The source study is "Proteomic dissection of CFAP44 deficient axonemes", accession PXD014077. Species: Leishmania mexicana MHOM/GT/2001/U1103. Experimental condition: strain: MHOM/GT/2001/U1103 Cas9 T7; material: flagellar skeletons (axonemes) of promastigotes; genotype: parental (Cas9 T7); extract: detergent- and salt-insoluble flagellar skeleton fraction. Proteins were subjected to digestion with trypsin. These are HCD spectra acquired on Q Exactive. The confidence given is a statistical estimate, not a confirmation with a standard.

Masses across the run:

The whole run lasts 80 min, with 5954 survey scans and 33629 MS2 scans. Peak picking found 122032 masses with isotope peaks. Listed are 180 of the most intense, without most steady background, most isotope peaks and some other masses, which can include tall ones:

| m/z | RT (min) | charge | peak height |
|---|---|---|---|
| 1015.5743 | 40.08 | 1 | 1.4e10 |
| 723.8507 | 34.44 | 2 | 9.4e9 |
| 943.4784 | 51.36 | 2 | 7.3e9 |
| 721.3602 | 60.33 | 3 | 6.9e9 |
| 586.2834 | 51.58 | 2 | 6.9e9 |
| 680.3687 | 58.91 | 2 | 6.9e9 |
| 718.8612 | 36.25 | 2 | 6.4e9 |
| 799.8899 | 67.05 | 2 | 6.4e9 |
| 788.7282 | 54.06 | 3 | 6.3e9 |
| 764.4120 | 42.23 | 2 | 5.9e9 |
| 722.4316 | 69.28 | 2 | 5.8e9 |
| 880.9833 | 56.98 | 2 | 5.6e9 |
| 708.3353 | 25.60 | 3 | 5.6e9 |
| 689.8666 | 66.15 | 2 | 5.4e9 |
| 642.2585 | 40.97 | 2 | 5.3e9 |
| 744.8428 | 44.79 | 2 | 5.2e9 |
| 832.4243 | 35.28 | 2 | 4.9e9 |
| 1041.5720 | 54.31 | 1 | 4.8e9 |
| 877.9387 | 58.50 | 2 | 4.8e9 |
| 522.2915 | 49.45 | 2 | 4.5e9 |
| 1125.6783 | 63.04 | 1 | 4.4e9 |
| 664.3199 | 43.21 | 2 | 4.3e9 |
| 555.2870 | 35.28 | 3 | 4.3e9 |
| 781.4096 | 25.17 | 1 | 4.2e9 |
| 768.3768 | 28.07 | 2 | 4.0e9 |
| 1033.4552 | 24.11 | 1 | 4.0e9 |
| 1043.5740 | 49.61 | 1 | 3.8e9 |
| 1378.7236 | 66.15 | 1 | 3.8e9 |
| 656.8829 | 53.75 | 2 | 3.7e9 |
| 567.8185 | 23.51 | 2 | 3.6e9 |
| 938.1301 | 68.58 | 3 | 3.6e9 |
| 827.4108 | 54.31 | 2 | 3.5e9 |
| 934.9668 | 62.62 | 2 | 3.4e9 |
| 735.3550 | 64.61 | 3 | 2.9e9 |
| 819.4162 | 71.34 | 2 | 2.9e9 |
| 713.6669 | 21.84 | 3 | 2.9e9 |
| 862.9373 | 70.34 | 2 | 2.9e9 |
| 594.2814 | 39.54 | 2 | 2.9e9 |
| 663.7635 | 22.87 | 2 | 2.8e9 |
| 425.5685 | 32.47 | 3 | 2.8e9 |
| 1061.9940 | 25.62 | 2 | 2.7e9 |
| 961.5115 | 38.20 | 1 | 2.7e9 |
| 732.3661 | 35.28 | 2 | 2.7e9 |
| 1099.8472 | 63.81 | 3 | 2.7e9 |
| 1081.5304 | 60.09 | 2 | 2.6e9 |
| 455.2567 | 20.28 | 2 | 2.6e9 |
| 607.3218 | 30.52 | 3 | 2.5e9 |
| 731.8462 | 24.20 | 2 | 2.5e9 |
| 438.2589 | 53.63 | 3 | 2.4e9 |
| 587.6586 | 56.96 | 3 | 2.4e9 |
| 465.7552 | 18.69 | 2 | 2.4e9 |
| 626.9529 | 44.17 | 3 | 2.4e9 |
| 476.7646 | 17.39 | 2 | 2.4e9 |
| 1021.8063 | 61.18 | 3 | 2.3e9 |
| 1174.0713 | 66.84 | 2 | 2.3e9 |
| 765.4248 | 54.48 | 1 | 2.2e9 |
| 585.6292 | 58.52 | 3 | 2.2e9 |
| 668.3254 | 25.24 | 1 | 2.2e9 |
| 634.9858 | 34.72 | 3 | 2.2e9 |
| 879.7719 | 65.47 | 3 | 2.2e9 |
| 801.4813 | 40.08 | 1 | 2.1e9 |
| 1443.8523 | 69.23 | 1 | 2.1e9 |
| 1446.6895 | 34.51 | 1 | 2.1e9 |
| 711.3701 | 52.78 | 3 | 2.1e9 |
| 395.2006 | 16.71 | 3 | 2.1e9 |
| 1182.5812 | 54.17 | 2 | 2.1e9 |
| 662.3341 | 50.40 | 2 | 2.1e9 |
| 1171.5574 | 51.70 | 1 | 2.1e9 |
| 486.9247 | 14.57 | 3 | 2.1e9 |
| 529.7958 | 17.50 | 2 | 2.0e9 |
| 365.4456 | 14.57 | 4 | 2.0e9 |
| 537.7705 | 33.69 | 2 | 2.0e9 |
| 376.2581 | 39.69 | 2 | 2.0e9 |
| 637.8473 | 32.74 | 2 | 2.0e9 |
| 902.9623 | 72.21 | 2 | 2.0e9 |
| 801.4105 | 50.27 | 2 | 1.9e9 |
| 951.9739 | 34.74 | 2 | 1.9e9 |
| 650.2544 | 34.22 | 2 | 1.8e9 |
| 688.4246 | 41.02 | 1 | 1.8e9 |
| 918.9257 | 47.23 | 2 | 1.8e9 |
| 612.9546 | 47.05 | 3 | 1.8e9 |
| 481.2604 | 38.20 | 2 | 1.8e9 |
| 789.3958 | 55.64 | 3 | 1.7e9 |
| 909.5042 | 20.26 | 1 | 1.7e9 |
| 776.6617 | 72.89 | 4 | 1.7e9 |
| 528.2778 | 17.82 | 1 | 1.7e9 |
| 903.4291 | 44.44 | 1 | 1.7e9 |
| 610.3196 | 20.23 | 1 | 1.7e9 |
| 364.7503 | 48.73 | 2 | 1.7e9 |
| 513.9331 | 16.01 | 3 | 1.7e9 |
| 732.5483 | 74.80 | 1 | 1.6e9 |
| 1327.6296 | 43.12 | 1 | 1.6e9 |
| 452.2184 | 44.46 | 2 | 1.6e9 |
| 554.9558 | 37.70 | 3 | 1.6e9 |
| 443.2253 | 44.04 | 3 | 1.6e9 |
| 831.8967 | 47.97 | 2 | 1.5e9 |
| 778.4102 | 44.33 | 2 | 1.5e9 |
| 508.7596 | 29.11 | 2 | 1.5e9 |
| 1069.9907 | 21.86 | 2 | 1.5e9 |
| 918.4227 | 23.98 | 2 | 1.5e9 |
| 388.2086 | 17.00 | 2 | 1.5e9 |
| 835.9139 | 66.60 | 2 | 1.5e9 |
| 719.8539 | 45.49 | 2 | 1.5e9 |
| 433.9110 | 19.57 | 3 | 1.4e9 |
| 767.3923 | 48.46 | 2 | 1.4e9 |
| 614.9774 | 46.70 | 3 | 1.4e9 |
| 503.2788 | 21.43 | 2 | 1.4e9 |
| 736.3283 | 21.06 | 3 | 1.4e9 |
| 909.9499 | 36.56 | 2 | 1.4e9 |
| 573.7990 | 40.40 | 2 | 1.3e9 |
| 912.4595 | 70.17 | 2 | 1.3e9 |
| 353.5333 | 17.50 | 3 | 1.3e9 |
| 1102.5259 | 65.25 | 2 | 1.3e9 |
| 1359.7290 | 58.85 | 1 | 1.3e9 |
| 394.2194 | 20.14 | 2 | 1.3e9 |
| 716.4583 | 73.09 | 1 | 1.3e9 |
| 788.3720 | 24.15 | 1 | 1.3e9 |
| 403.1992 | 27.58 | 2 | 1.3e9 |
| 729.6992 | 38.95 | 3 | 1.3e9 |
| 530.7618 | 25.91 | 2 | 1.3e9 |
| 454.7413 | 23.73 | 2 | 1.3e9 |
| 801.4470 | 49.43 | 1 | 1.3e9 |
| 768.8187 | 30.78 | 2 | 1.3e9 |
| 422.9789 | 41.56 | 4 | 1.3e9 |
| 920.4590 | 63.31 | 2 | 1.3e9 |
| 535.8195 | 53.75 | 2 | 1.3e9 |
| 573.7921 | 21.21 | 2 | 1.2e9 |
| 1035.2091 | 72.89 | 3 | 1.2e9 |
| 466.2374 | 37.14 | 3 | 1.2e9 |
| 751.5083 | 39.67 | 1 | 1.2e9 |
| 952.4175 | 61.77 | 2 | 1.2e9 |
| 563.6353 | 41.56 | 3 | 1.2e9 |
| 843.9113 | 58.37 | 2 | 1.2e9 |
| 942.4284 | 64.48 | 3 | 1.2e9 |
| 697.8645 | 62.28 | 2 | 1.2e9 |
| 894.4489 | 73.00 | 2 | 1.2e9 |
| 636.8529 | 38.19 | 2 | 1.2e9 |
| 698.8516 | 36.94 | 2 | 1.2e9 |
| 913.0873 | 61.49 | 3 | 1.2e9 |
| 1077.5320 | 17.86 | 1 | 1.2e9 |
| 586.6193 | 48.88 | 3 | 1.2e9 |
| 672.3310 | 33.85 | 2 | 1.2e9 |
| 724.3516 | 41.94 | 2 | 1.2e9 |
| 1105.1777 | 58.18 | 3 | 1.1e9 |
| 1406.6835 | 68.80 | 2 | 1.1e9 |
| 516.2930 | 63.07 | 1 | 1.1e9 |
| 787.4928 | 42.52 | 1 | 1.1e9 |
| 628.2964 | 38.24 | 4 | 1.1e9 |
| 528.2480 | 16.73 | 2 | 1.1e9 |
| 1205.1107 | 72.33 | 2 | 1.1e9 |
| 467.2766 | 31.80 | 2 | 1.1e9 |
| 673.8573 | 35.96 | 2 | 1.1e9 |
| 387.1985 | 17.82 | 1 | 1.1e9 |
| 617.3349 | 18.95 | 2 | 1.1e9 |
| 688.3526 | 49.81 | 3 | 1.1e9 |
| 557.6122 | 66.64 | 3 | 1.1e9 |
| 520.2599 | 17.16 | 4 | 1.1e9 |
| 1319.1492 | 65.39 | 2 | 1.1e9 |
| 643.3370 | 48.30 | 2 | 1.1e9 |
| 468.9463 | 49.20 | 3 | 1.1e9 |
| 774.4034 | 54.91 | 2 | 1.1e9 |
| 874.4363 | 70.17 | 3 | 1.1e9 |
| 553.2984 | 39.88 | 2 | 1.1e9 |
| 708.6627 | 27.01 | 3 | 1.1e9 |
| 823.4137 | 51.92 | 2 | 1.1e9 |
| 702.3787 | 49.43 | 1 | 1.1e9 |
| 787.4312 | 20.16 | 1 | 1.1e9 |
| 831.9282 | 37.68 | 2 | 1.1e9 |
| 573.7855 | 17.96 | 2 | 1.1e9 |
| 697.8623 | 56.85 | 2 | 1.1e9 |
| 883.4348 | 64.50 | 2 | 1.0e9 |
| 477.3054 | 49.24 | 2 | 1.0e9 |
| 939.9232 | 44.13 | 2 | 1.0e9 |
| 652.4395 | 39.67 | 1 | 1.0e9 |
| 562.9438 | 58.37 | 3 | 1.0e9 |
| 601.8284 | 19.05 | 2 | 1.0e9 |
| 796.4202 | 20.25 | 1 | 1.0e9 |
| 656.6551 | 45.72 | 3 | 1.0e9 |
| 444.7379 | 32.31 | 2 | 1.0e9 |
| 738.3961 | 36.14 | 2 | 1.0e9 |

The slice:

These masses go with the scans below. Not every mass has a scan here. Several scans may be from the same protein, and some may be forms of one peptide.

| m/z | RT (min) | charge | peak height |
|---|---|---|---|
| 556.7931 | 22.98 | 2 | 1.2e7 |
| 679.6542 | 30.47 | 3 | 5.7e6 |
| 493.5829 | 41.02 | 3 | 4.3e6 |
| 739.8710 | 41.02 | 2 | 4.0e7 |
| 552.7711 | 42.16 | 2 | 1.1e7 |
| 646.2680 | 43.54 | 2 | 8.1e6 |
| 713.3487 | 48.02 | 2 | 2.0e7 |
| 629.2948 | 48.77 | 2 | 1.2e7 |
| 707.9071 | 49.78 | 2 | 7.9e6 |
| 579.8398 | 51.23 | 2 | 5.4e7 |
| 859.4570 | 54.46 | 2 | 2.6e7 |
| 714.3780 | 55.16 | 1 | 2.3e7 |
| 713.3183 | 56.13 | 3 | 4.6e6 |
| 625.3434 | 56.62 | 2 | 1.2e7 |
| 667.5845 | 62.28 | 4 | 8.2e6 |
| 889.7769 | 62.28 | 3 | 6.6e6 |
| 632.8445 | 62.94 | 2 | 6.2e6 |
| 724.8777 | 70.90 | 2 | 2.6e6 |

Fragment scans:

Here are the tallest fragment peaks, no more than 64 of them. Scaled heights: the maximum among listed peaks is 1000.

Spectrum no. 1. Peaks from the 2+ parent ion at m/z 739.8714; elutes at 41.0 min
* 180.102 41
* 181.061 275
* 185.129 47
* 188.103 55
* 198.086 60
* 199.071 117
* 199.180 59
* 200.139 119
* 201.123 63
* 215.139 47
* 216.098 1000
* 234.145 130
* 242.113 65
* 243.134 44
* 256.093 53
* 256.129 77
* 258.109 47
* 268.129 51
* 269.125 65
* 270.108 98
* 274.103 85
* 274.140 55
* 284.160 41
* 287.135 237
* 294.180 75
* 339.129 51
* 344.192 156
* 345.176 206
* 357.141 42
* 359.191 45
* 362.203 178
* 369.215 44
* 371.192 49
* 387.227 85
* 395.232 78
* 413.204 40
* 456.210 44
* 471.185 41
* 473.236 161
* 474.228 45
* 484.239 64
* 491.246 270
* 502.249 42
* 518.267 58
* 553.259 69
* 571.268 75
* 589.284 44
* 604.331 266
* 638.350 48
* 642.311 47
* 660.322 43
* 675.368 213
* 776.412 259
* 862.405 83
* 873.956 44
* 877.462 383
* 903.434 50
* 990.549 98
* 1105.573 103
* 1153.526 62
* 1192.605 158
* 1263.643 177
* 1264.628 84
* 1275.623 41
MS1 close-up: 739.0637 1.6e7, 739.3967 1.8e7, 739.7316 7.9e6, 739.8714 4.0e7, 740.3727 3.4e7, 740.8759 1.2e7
Labelled peaks: 234.145: y2; 362.203: y3; 491.246: y4; 604.331: y5; 675.368: y6; 776.412: y7; 877.462: y8; 990.549: y9; 1105.573: y10; 1192.605: y11; 1263.643: y12; 216.098: b2; 287.135: b3; 344.192: y3-H2O; 345.176: y3-NH3; 473.236: y4-H2O; 198.086: b2-H2O; 199.071: b2-NH3; 269.125: b3-H2O; 270.108: b3-NH3; 357.141: b4-NH3; 471.185: b5-H2O; 188.103: a2; 185.129: int AL; 215.139: int IT; 243.134: int LE; 256.093: int ASD-H2O; 256.129: int TTA-H2O; 258.109: int EQ; 274.103: int ASD; 274.140: int TTA; 371.192: int LEQ
Sequence: SQASDITTALEQSK
Match confidence: 99%
Source protein: Cytoplasmic dynein 2 heavy chain 1 (LMXM_33_4160, E9B5L1)

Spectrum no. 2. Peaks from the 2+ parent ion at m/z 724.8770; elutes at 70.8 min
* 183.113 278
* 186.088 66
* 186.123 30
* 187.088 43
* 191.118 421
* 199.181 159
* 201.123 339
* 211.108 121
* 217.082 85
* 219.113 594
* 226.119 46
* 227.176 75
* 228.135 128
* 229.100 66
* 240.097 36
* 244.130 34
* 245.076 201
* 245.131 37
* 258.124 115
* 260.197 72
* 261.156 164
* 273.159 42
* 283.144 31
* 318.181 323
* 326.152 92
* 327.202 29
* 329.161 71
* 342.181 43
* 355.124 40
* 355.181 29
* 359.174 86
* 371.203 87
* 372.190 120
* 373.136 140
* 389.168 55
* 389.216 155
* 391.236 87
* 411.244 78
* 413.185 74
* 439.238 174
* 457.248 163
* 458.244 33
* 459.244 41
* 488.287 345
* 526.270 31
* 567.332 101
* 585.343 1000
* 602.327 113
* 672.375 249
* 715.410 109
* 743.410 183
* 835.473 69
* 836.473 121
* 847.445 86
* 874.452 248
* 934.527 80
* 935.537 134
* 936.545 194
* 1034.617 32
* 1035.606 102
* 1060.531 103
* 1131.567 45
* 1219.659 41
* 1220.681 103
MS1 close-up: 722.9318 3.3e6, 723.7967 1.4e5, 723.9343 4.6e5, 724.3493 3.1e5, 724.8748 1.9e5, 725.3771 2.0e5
Labelled peaks: 260.197: y2; 391.236: y3; 488.287: y4; 585.343: y5; 672.375: y6; 743.410: y7; 874.452: y8; 1060.531: y9; 1131.567: y10; 219.113: b2; 318.181: b3; 389.216: b4; 371.203: b4-H2O; 191.118: a2; 229.100: int PM; 245.131: int ML; 258.124: int AW; 326.152: int PPM; 342.181: int PML; 413.185: int SPPM; 439.238: int PPML
Sequence: AFVAWMASPPMLK
Match confidence: 99%
Source protein: Cytoplasmic dynein 2 heavy chain 1 (LMXM_33_4160, E9B5L1)

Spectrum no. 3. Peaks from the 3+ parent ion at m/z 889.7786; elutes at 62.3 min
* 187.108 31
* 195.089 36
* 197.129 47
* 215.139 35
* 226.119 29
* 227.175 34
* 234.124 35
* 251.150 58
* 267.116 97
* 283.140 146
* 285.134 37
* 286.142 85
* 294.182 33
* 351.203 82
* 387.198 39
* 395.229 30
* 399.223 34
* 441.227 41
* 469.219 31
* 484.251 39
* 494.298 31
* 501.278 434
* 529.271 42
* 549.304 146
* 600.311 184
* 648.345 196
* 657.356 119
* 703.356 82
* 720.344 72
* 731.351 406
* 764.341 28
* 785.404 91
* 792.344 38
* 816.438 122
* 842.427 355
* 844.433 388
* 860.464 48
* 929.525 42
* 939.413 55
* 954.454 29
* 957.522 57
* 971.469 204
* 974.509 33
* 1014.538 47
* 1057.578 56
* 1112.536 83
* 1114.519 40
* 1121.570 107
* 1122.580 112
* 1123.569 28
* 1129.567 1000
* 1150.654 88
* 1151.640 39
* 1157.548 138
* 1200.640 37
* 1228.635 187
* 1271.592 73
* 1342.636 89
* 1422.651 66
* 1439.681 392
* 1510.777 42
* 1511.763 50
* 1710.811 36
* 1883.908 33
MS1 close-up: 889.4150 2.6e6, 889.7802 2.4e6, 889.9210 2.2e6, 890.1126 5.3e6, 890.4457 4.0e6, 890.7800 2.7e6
Labelled peaks: 501.278: y5; 648.345: y6; 785.404: y7; 842.427: y8; 971.469: y9; 1157.548: y10; 1271.592: y11; 1342.636: y12; 1439.681: y13; 720.344: y13²⁺; 1710.811: y16; 387.198: b3; 529.271: b5; 600.311: b6; 731.351: b7; 844.433: b8; 957.522: b9; 1014.538: b10; 1129.567: b11; 1228.635: b12; 1510.777: b15; 484.251: y5-NH3; 1422.651: y13-NH3; 1112.536: b11-NH3; 703.356: a7; 816.438: a8; 929.525: a9; 1200.640: a12; 195.089: int GH; 197.129: int VP; 227.175: int IL; 283.140: int PAN; 285.134: int HF; 286.142: int LGD; 399.223: int ILGD; 469.219: int PANW
Sequence: RTEAAAMILGDVPANWEGHFPSAAR
Match confidence: 99%
Source protein: Cytoplasmic dynein 2 heavy chain 1 (LMXM_33_4160, E9B5L1)

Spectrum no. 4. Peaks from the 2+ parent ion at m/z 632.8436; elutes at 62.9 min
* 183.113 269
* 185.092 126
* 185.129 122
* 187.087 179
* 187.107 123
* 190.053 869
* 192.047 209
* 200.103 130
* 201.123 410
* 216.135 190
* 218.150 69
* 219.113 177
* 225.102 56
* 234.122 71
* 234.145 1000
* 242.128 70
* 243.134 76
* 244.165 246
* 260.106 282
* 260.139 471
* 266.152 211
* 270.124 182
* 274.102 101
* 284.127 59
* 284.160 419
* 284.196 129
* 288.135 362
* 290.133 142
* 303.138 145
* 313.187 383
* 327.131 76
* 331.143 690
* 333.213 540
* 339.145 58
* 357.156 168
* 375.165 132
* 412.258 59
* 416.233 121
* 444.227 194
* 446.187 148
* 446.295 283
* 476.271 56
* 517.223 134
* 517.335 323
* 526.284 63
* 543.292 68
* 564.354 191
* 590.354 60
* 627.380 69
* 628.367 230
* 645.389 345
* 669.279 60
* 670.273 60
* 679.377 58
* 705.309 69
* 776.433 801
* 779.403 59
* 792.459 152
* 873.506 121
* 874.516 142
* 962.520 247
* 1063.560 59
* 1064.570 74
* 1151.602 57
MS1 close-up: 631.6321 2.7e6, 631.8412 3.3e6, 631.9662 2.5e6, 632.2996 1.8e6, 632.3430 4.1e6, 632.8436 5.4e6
Labelled peaks: 234.145: y2; 333.213: y3; 446.295: y4; 517.335: y5; 645.389: y6; 776.433: y7; 962.520: y8; 1063.560: y9; 201.123: b2; 216.135: y2-H2O; 627.380: y6-H2O; 628.367: y6-NH3; 183.113: b2-H2O; 284.160: b3-H2O; 284.196: int ALV; 313.187: int QAL; 331.143: int MQA; 357.156: int STW-H2O; 375.165: int STW; 412.258: int QALV; 444.227: int MQAL; 446.187: int WMQ; 517.223: int WMQA; 1064.570: y9 iso1
Sequence: ISTWMQALVSK isolated at M+1
Match confidence: 99%
Source protein: Cytoplasmic dynein 2 heavy chain 1 (LMXM_33_4160, E9B5L1)

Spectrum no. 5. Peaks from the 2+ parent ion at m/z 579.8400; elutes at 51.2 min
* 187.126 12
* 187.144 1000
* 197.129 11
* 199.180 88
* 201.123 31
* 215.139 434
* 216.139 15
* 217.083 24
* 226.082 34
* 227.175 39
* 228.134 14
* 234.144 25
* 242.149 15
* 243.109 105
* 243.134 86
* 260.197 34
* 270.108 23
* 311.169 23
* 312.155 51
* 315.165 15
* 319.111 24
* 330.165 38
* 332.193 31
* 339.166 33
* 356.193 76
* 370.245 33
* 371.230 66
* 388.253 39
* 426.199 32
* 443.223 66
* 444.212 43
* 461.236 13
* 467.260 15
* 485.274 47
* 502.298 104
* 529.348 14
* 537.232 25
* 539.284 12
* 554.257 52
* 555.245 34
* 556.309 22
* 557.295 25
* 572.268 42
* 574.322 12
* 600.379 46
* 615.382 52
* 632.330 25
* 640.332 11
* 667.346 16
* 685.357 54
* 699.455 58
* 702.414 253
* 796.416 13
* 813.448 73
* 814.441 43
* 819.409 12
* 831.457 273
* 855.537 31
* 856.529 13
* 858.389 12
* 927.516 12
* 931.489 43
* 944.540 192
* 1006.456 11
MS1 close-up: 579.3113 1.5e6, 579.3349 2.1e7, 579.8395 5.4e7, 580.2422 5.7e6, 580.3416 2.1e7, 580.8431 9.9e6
Labelled peaks: 260.197: y2; 388.253: y3; 502.298: y4; 615.382: y5; 702.414: y6; 831.457: y7; 944.540: y8; 215.139: b2; 370.245: y3-H2O; 371.230: y3-NH3; 485.274: y4-NH3; 813.448: y7-H2O; 927.516: y8-NH3; 197.129: b2-H2O; 187.144: a2; 199.180: int LI-CO; 201.123: int SL; 217.083: int ES; 227.175: int LI; 228.134: int LN; 242.149: int QI; 243.109: int NQ; 243.134: int IE; 312.155: int IES-H2O; 315.165: int SLN; 330.165: int IES; 356.193: int LNQ; 443.223: int SLNQ; 444.212: int ESLN
Sequence: TLIESLNQIK
Match confidence: 99%
Source protein: Cytoplasmic dynein 2 heavy chain 1 (LMXM_33_4160, E9B5L1)

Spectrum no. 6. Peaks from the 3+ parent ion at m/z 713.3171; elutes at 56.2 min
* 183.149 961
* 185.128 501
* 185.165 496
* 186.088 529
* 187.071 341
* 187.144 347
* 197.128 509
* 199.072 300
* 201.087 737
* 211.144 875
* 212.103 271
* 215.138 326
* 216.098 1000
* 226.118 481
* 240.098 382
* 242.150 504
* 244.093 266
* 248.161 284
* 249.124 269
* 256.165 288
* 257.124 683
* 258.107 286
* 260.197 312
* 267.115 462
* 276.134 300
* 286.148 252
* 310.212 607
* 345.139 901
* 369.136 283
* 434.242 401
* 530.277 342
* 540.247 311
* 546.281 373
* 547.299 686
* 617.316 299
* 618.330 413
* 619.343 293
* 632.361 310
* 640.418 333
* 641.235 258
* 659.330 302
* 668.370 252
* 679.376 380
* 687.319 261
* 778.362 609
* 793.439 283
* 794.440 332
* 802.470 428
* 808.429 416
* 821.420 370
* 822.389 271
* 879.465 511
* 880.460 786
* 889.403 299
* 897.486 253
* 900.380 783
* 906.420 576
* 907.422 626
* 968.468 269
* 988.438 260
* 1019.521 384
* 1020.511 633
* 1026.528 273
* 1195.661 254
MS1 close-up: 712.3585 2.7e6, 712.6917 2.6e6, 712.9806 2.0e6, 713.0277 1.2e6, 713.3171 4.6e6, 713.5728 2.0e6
Labelled peaks: 540.247: y4; 687.319: y5; 988.438: y7; 900.380: y15²⁺; 546.281: b5; 617.316: b6
Sequence: SIHHAAC(cam)TAAEWDFFMDK isolated at M+1
Match confidence: 75%
Source protein: Cytoplasmic dynein 2 heavy chain 1 (LMXM_33_4160, E9B5L1), if the peptide is right

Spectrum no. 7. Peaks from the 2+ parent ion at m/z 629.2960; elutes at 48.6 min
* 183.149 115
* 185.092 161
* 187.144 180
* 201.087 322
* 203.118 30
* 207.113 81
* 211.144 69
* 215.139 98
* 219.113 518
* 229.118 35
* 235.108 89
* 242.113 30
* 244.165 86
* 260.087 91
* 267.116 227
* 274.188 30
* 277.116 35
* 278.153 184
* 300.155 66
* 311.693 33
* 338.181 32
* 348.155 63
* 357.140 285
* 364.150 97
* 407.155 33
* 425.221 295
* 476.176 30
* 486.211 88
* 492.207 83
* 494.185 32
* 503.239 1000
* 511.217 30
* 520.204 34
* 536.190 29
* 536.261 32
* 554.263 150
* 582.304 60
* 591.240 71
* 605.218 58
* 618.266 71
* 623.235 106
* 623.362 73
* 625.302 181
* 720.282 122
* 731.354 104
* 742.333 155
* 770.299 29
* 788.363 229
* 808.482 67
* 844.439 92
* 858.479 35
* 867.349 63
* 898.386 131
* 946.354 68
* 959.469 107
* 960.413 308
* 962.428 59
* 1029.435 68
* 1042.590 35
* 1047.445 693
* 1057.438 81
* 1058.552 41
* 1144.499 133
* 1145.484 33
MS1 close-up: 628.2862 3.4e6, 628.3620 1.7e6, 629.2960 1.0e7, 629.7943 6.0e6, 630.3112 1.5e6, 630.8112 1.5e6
Labelled peaks: 278.153: y2; 425.221: y3; 554.263: y4; 625.302: y5; 788.363: y6; 960.413: y8; 1047.445: y9; 1144.499: y10; 211.144: b2; 1029.435: y9-H2O; 962.428: b9-H2O; 183.149: a2; 242.113: int PSG; 260.087: int SGD; 348.155: int AEF; 357.140: int PSGD; 364.150: int YAE; 407.155: int GDYA; 511.217: int YAEF; 520.204: int PSGDY; 591.240: int PSGDYA
Sequence: IPSGDYAEFMK
Match confidence: 99%
Source protein: Cytoplasmic dynein 2 heavy chain 1 (LMXM_33_4160, E9B5L1)

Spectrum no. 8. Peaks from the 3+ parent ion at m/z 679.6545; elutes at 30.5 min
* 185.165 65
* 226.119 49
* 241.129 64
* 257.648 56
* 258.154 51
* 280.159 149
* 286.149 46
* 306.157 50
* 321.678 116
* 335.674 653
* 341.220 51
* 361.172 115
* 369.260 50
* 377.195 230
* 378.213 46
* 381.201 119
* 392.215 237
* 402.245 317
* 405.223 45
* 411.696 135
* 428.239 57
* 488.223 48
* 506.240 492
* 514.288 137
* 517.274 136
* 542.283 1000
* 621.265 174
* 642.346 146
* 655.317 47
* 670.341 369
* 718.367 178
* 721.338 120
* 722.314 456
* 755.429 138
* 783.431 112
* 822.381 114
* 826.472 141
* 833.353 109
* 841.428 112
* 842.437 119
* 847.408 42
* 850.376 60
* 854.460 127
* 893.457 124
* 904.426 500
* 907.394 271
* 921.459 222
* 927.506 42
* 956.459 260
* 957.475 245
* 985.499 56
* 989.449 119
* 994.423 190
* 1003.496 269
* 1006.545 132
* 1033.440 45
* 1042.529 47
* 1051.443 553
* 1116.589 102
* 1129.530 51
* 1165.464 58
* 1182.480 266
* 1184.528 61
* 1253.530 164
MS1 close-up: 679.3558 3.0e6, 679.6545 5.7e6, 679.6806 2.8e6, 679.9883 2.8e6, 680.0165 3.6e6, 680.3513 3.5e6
Labelled peaks: 306.157: y2; 377.195: y3; 506.240: y4; 621.265: y5; 722.314: y6; 850.376: y7; 907.394: y8; 994.423: y9; 1051.443: y10; 1182.480: y11; 1253.530: y12; 258.154: b2; 405.223: b3; 542.283: b4; 670.341: b5; 335.674: b5²⁺; 783.431: b6; 392.215: b6²⁺; 854.460: b7; 985.499: b8; 1042.529: b9; 488.223: y4-H2O; 833.353: y7-NH3; 1033.440: y10-H2O; 1165.464: y11-NH3; 241.129: b2-NH3; 514.288: a4; 642.346: a5; 755.429: a6; 826.472: a7
Sequence: TRFHQLAMGSGQTDEAMR isolated at M+1
Match confidence: 99%
Source protein: Cytoplasmic dynein 2 heavy chain 1 (LMXM_33_4160, E9B5L1)

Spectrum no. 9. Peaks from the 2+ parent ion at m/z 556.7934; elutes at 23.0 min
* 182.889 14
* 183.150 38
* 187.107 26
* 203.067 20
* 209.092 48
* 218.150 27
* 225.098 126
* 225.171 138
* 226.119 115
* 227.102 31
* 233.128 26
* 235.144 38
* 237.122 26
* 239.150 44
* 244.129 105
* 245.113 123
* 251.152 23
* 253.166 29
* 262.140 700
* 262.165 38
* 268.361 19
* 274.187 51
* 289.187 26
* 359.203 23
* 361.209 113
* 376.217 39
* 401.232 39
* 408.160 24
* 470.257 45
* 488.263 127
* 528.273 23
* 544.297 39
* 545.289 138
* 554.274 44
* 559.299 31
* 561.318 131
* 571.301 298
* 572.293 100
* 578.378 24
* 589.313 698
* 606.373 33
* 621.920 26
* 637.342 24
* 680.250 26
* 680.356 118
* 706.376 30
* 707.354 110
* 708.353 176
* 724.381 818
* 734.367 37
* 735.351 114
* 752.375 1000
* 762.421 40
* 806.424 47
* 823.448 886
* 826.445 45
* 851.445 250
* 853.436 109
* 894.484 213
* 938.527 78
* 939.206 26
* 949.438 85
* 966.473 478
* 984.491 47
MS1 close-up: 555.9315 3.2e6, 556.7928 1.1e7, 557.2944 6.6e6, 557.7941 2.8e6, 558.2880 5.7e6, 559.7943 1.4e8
Labelled peaks: 262.140: y2; 361.209: y3; 401.232: b3; 488.263: b4; 589.313: b5; 752.375: b6; 851.445: b7; 966.473: b8; 244.129: y2-H2O; 245.113: y2-NH3; 253.166: b2-NH3; 470.257: b4-H2O; 571.301: b5-H2O; 734.367: b6-H2O; 735.351: b6-NH3; 949.438: b8-NH3; 561.318: a5; 724.381: a6; 823.448: a7
Sequence: RIMSTYVDK
Match confidence: 99%
Source protein: Cytoplasmic dynein 2 heavy chain 1 (LMXM_33_4160, E9B5L1)

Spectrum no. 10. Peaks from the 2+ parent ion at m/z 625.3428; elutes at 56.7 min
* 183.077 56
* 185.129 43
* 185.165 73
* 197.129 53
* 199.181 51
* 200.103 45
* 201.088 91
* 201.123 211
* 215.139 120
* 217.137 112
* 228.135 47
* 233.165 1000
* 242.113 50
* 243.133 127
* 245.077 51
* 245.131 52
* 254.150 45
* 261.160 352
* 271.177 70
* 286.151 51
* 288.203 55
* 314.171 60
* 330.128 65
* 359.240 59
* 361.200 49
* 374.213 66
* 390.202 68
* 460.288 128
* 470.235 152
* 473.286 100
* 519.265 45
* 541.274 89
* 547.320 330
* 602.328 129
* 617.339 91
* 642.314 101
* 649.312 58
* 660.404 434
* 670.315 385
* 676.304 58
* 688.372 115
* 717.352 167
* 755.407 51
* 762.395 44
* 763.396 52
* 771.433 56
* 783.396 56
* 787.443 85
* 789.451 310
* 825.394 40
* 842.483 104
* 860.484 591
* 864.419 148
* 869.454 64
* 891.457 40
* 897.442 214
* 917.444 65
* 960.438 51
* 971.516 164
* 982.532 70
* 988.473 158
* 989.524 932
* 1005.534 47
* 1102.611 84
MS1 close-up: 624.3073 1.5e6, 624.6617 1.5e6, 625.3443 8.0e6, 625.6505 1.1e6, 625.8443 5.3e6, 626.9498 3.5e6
Labelled peaks: 288.203: y2; 359.240: y3; 460.288: y4; 547.320: y5; 660.404: y6; 789.451: y7; 860.484: y8; 989.524: y9; 1102.611: y10; 261.160: b2; 390.202: b3; 271.177: y2-NH3; 771.433: y7-H2O; 971.516: y9-H2O; 233.165: a2; 183.077: int EA-H2O; 185.129: int AL; 201.088: int EA; 201.123: int LS; 215.139: int LE-CO; 243.133: int LE; 314.171: int LEA; 330.128: int EAE
Sequence: FLEAELSTALR
Match confidence: 99%
Source protein: Cytoplasmic dynein 2 heavy chain 1 (LMXM_33_4160, E9B5L1)

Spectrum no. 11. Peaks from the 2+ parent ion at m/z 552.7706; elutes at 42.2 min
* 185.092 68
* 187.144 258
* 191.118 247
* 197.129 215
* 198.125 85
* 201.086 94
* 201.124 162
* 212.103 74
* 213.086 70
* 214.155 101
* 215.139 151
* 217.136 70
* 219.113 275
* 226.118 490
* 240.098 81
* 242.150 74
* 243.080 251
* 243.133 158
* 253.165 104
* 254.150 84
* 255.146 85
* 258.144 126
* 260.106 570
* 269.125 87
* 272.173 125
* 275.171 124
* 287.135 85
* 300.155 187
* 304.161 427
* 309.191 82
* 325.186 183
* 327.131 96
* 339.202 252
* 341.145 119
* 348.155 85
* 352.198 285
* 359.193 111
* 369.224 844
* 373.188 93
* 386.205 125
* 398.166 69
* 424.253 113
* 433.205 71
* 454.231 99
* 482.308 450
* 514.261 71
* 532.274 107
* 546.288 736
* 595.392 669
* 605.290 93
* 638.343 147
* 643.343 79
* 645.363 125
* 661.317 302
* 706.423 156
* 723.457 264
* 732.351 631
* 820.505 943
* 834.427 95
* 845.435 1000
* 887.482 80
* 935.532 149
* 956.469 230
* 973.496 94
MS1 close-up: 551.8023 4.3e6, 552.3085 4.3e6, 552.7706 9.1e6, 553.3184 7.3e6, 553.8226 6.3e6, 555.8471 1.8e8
Labelled peaks: 304.161: y2; 433.205: y3; 546.288: y4; 661.317: y5; 732.351: y6; 845.435: y7; 973.496: y8; 260.106: b2; 373.188: b3; 287.135: y2-NH3; 956.469: y8-NH3; 243.080: b2-NH3; 300.155: int LAD
Sequence: MQLADLEER
Match confidence: 99%
Source protein: Cytoplasmic dynein 2 heavy chain 1 (LMXM_33_4160, E9B5L1)
Likely co-fragmented peptide: AVDPQLLPPR/2 at m/z 553.32, with 272.173: y2; 369.224: y3; 482.308: y4; 595.392: y5; 820.505: y7; 935.532: y8

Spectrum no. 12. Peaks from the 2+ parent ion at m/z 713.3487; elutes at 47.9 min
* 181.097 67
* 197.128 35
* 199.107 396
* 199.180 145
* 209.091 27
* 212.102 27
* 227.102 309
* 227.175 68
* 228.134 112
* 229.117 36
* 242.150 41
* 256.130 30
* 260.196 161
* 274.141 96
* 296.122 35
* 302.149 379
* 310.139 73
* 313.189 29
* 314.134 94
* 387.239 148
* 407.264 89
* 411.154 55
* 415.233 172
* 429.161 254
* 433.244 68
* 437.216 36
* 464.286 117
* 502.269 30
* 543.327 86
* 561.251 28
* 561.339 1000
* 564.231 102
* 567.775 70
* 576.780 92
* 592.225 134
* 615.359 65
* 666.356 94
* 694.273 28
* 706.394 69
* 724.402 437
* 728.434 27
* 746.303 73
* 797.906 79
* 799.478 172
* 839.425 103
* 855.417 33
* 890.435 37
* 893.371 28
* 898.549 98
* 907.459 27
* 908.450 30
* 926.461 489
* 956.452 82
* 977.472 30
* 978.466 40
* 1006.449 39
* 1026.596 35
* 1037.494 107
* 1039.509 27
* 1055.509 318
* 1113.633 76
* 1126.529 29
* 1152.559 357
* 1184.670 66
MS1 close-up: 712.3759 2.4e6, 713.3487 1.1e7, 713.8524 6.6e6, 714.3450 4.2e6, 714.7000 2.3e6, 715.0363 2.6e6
Labelled peaks: 260.196: y2; 407.264: y3; 464.286: y4; 561.339: y5; 724.402: y6; 839.425: y7; 926.461: y8; 1055.509: y9; 1152.559: y10; 576.780: y10²⁺; 274.141: b3; 908.450: y8-H2O; 1037.494: y9-H2O; 567.775: y10-H2O²⁺; 256.130: b3-H2O; 181.097: int TP-H2O; 199.107: int TP; 209.091: int PE-H2O; 227.102: int PE; 296.122: int PES-H2O; 302.149: int PGF; 314.134: int PES; 415.233: int PGFL; 429.161: int PESD; 592.225: int PESDY
Sequence: TATPESDYPGFLK
Match confidence: 99%
Source protein: Cytoplasmic dynein 2 heavy chain 1 (LMXM_33_4160, E9B5L1)

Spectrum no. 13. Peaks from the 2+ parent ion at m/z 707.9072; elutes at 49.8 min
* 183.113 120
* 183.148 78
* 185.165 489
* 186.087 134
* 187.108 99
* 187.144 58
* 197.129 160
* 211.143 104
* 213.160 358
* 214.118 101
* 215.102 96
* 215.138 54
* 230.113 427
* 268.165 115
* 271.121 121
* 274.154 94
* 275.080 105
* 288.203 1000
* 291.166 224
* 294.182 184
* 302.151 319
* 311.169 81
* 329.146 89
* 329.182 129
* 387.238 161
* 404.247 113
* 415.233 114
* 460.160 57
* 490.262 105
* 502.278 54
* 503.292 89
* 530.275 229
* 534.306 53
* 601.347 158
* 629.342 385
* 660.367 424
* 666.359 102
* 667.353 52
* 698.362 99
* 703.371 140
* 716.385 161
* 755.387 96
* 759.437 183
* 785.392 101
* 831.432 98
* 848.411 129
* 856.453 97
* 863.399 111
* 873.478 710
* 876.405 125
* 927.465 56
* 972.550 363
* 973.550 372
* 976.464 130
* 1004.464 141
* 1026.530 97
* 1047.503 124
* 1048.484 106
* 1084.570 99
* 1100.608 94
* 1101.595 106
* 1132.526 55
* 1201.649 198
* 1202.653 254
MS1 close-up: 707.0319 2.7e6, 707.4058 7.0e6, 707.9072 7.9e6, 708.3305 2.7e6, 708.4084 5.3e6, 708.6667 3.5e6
Labelled peaks: 288.203: y2; 490.262: y4; 660.367: y6; 759.437: y7; 873.478: y8; 972.550: y9; 1100.608: y10; 1201.649: y11; 213.160: b2; 856.453: y8-NH3; 185.165: a2; 311.169: int VTQ-H2O; 329.182: int VTQ; 973.550: y9 iso1; 1202.653: y11 iso1
Sequence: LVTQVNVAVSDLR isolated at M+1
Match confidence: 99%
Source protein: Cytoplasmic dynein 2 heavy chain 1 (LMXM_33_4160, E9B5L1)

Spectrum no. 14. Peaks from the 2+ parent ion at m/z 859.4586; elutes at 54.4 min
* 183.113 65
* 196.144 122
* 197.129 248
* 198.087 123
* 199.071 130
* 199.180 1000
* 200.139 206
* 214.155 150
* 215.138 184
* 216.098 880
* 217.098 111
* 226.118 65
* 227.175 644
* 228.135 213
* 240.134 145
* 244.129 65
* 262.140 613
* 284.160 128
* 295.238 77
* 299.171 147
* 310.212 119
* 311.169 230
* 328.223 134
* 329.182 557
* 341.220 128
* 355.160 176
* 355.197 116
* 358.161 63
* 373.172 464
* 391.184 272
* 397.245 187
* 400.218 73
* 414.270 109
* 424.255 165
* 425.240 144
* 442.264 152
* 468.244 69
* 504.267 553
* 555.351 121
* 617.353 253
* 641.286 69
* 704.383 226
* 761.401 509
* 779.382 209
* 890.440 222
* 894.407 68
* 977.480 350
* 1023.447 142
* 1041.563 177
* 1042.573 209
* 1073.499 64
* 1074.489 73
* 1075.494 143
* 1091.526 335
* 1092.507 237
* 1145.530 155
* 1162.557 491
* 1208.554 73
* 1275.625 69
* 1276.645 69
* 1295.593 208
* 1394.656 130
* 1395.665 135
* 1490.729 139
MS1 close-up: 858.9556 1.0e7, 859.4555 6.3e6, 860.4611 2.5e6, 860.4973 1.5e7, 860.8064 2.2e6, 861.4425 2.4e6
Labelled peaks: 262.140: y2; 391.184: y3; 504.267: y4; 617.353: y5; 704.383: y6; 761.401: y7; 890.440: y8; 977.480: y9; 1091.526: y10; 1162.557: y11; 1275.625: y12; 1490.729: y14; 227.175: b2; 328.223: b3; 442.264: b4; 555.351: b5; 244.129: y2-H2O; 373.172: y3-H2O; 1073.499: y10-H2O; 1074.489: y10-NH3; 1145.530: y11-NH3; 310.212: b3-H2O; 424.255: b4-H2O; 425.240: b4-NH3; 199.180: a2; 414.270: a4; 197.129: int LT-H2O; 198.087: int TN-H2O; 200.139: int NL-CO; 215.138: int LT; 216.098: int TN; 228.135: int NL; 299.171: int NLA; 311.169: int LTN-H2O; 329.182: int LTN; 358.161: int LED; 400.218: int TNLA; 1075.494: y10-NH3 iso1
Sequence: LLTNLANSEGSLLEDK isolated at M+1
Match confidence: 99%
Source protein: Cytoplasmic dynein 2 heavy chain 1 (LMXM_33_4160, E9B5L1)

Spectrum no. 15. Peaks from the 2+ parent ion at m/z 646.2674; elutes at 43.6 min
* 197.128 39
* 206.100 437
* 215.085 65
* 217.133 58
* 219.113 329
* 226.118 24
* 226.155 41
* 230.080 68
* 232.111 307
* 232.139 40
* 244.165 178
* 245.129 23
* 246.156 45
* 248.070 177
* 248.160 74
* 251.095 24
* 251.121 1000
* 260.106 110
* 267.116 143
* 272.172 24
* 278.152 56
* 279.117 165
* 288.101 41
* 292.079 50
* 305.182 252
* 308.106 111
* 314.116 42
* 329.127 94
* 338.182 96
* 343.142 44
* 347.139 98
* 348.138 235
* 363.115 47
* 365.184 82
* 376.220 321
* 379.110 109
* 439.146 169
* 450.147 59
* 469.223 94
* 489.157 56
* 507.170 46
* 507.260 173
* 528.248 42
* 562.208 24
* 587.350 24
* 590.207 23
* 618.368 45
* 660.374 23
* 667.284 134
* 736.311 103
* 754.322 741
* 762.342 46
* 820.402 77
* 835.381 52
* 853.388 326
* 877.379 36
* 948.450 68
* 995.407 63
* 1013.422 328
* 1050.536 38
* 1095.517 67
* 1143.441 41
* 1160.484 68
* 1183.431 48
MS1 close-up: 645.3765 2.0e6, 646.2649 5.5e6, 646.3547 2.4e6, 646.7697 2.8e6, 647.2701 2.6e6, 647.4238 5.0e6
Labelled peaks: 248.160: y2; 305.182: y3; 376.220: y4; 507.260: y5; 667.284: y6; 754.322: y7; 853.388: y8; 1013.422: y9; 1160.484: y10; 279.117: b2; 439.146: b3; 245.129: y5-H2O²⁺; 736.311: y7-H2O; 835.381: y8-H2O; 995.407: y9-H2O; 251.121: a2; 232.111: int C(cam)V-CO; 248.070: int SC(cam); 260.106: int C(cam)V; 292.079: int C(cam)M; 308.106: int FC(cam); 329.127: int C(cam)VS-H2O; 347.139: int C(cam)VS; 363.115: int C(cam)MA; 379.110: int SC(cam)M; 450.147: int SC(cam)MA; 507.170: int C(cam)VSC(cam)
Sequence: MFC(cam)VSC(cam)MAGTK
Match confidence: 99%
Source protein: Cytoplasmic dynein 2 heavy chain 1 (LMXM_33_4160, E9B5L1)

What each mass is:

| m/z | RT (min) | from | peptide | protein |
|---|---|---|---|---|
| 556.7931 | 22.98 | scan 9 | RIMSTYVDK | Cytoplasmic dynein 2 heavy chain 1 (E9B5L1) |
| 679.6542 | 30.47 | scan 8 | TRFHQLAMGSGQTDEAMR isolated at M+1 | Cytoplasmic dynein 2 heavy chain 1 (E9B5L1) |
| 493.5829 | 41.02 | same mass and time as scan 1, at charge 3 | SQASDITTALEQSK | Cytoplasmic dynein 2 heavy chain 1 (E9B5L1) |
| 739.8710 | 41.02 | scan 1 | SQASDITTALEQSK | Cytoplasmic dynein 2 heavy chain 1 (E9B5L1) |
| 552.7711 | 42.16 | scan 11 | MQLADLEER | Cytoplasmic dynein 2 heavy chain 1 (E9B5L1) |
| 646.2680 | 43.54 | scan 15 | MFC(cam)VSC(cam)MAGTK | Cytoplasmic dynein 2 heavy chain 1 (E9B5L1) |
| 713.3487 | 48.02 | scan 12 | TATPESDYPGFLK | Cytoplasmic dynein 2 heavy chain 1 (E9B5L1) |
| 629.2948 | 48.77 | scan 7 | IPSGDYAEFMK | Cytoplasmic dynein 2 heavy chain 1 (E9B5L1) |
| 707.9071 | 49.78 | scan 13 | LVTQVNVAVSDLR isolated at M+1 | Cytoplasmic dynein 2 heavy chain 1 (E9B5L1) |
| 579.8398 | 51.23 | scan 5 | TLIESLNQIK | Cytoplasmic dynein 2 heavy chain 1 (E9B5L1) |
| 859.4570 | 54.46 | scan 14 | LLTNLANSEGSLLEDK isolated at M+1 | Cytoplasmic dynein 2 heavy chain 1 (E9B5L1) |
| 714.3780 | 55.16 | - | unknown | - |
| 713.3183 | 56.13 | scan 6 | SIHHAAC(cam)TAAEWDFFMDK isolated at M+1 (uncertain) | Cytoplasmic dynein 2 heavy chain 1 (E9B5L1), if the peptide is right |
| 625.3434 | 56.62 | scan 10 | FLEAELSTALR | Cytoplasmic dynein 2 heavy chain 1 (E9B5L1) |
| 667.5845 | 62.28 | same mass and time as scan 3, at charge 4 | RTEAAAMILGDVPANWEGHFPSAAR | Cytoplasmic dynein 2 heavy chain 1 (E9B5L1) |
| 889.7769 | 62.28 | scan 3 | RTEAAAMILGDVPANWEGHFPSAAR | Cytoplasmic dynein 2 heavy chain 1 (E9B5L1) |
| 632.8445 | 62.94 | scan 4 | ISTWMQALVSK isolated at M+1 | Cytoplasmic dynein 2 heavy chain 1 (E9B5L1) |
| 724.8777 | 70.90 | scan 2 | AFVAWMASPPMLK | Cytoplasmic dynein 2 heavy chain 1 (E9B5L1) |

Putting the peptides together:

- Scans 1, 2, 3, 4, 5, 7, 8, 9, 10, 11, 12, 13, 14 and 15: 14 peptides of Cytoplasmic dynein 2 heavy chain 1 (LMXM_33_4160, E9B5L1). These scans cover residues 3371-3419, 3589-3601, 3681-3698, 3869-3888, 3899-3909, 4010-4033, 4047-4082 and 4185-4197 of its 4241 residues. Scan 6 may belong here too.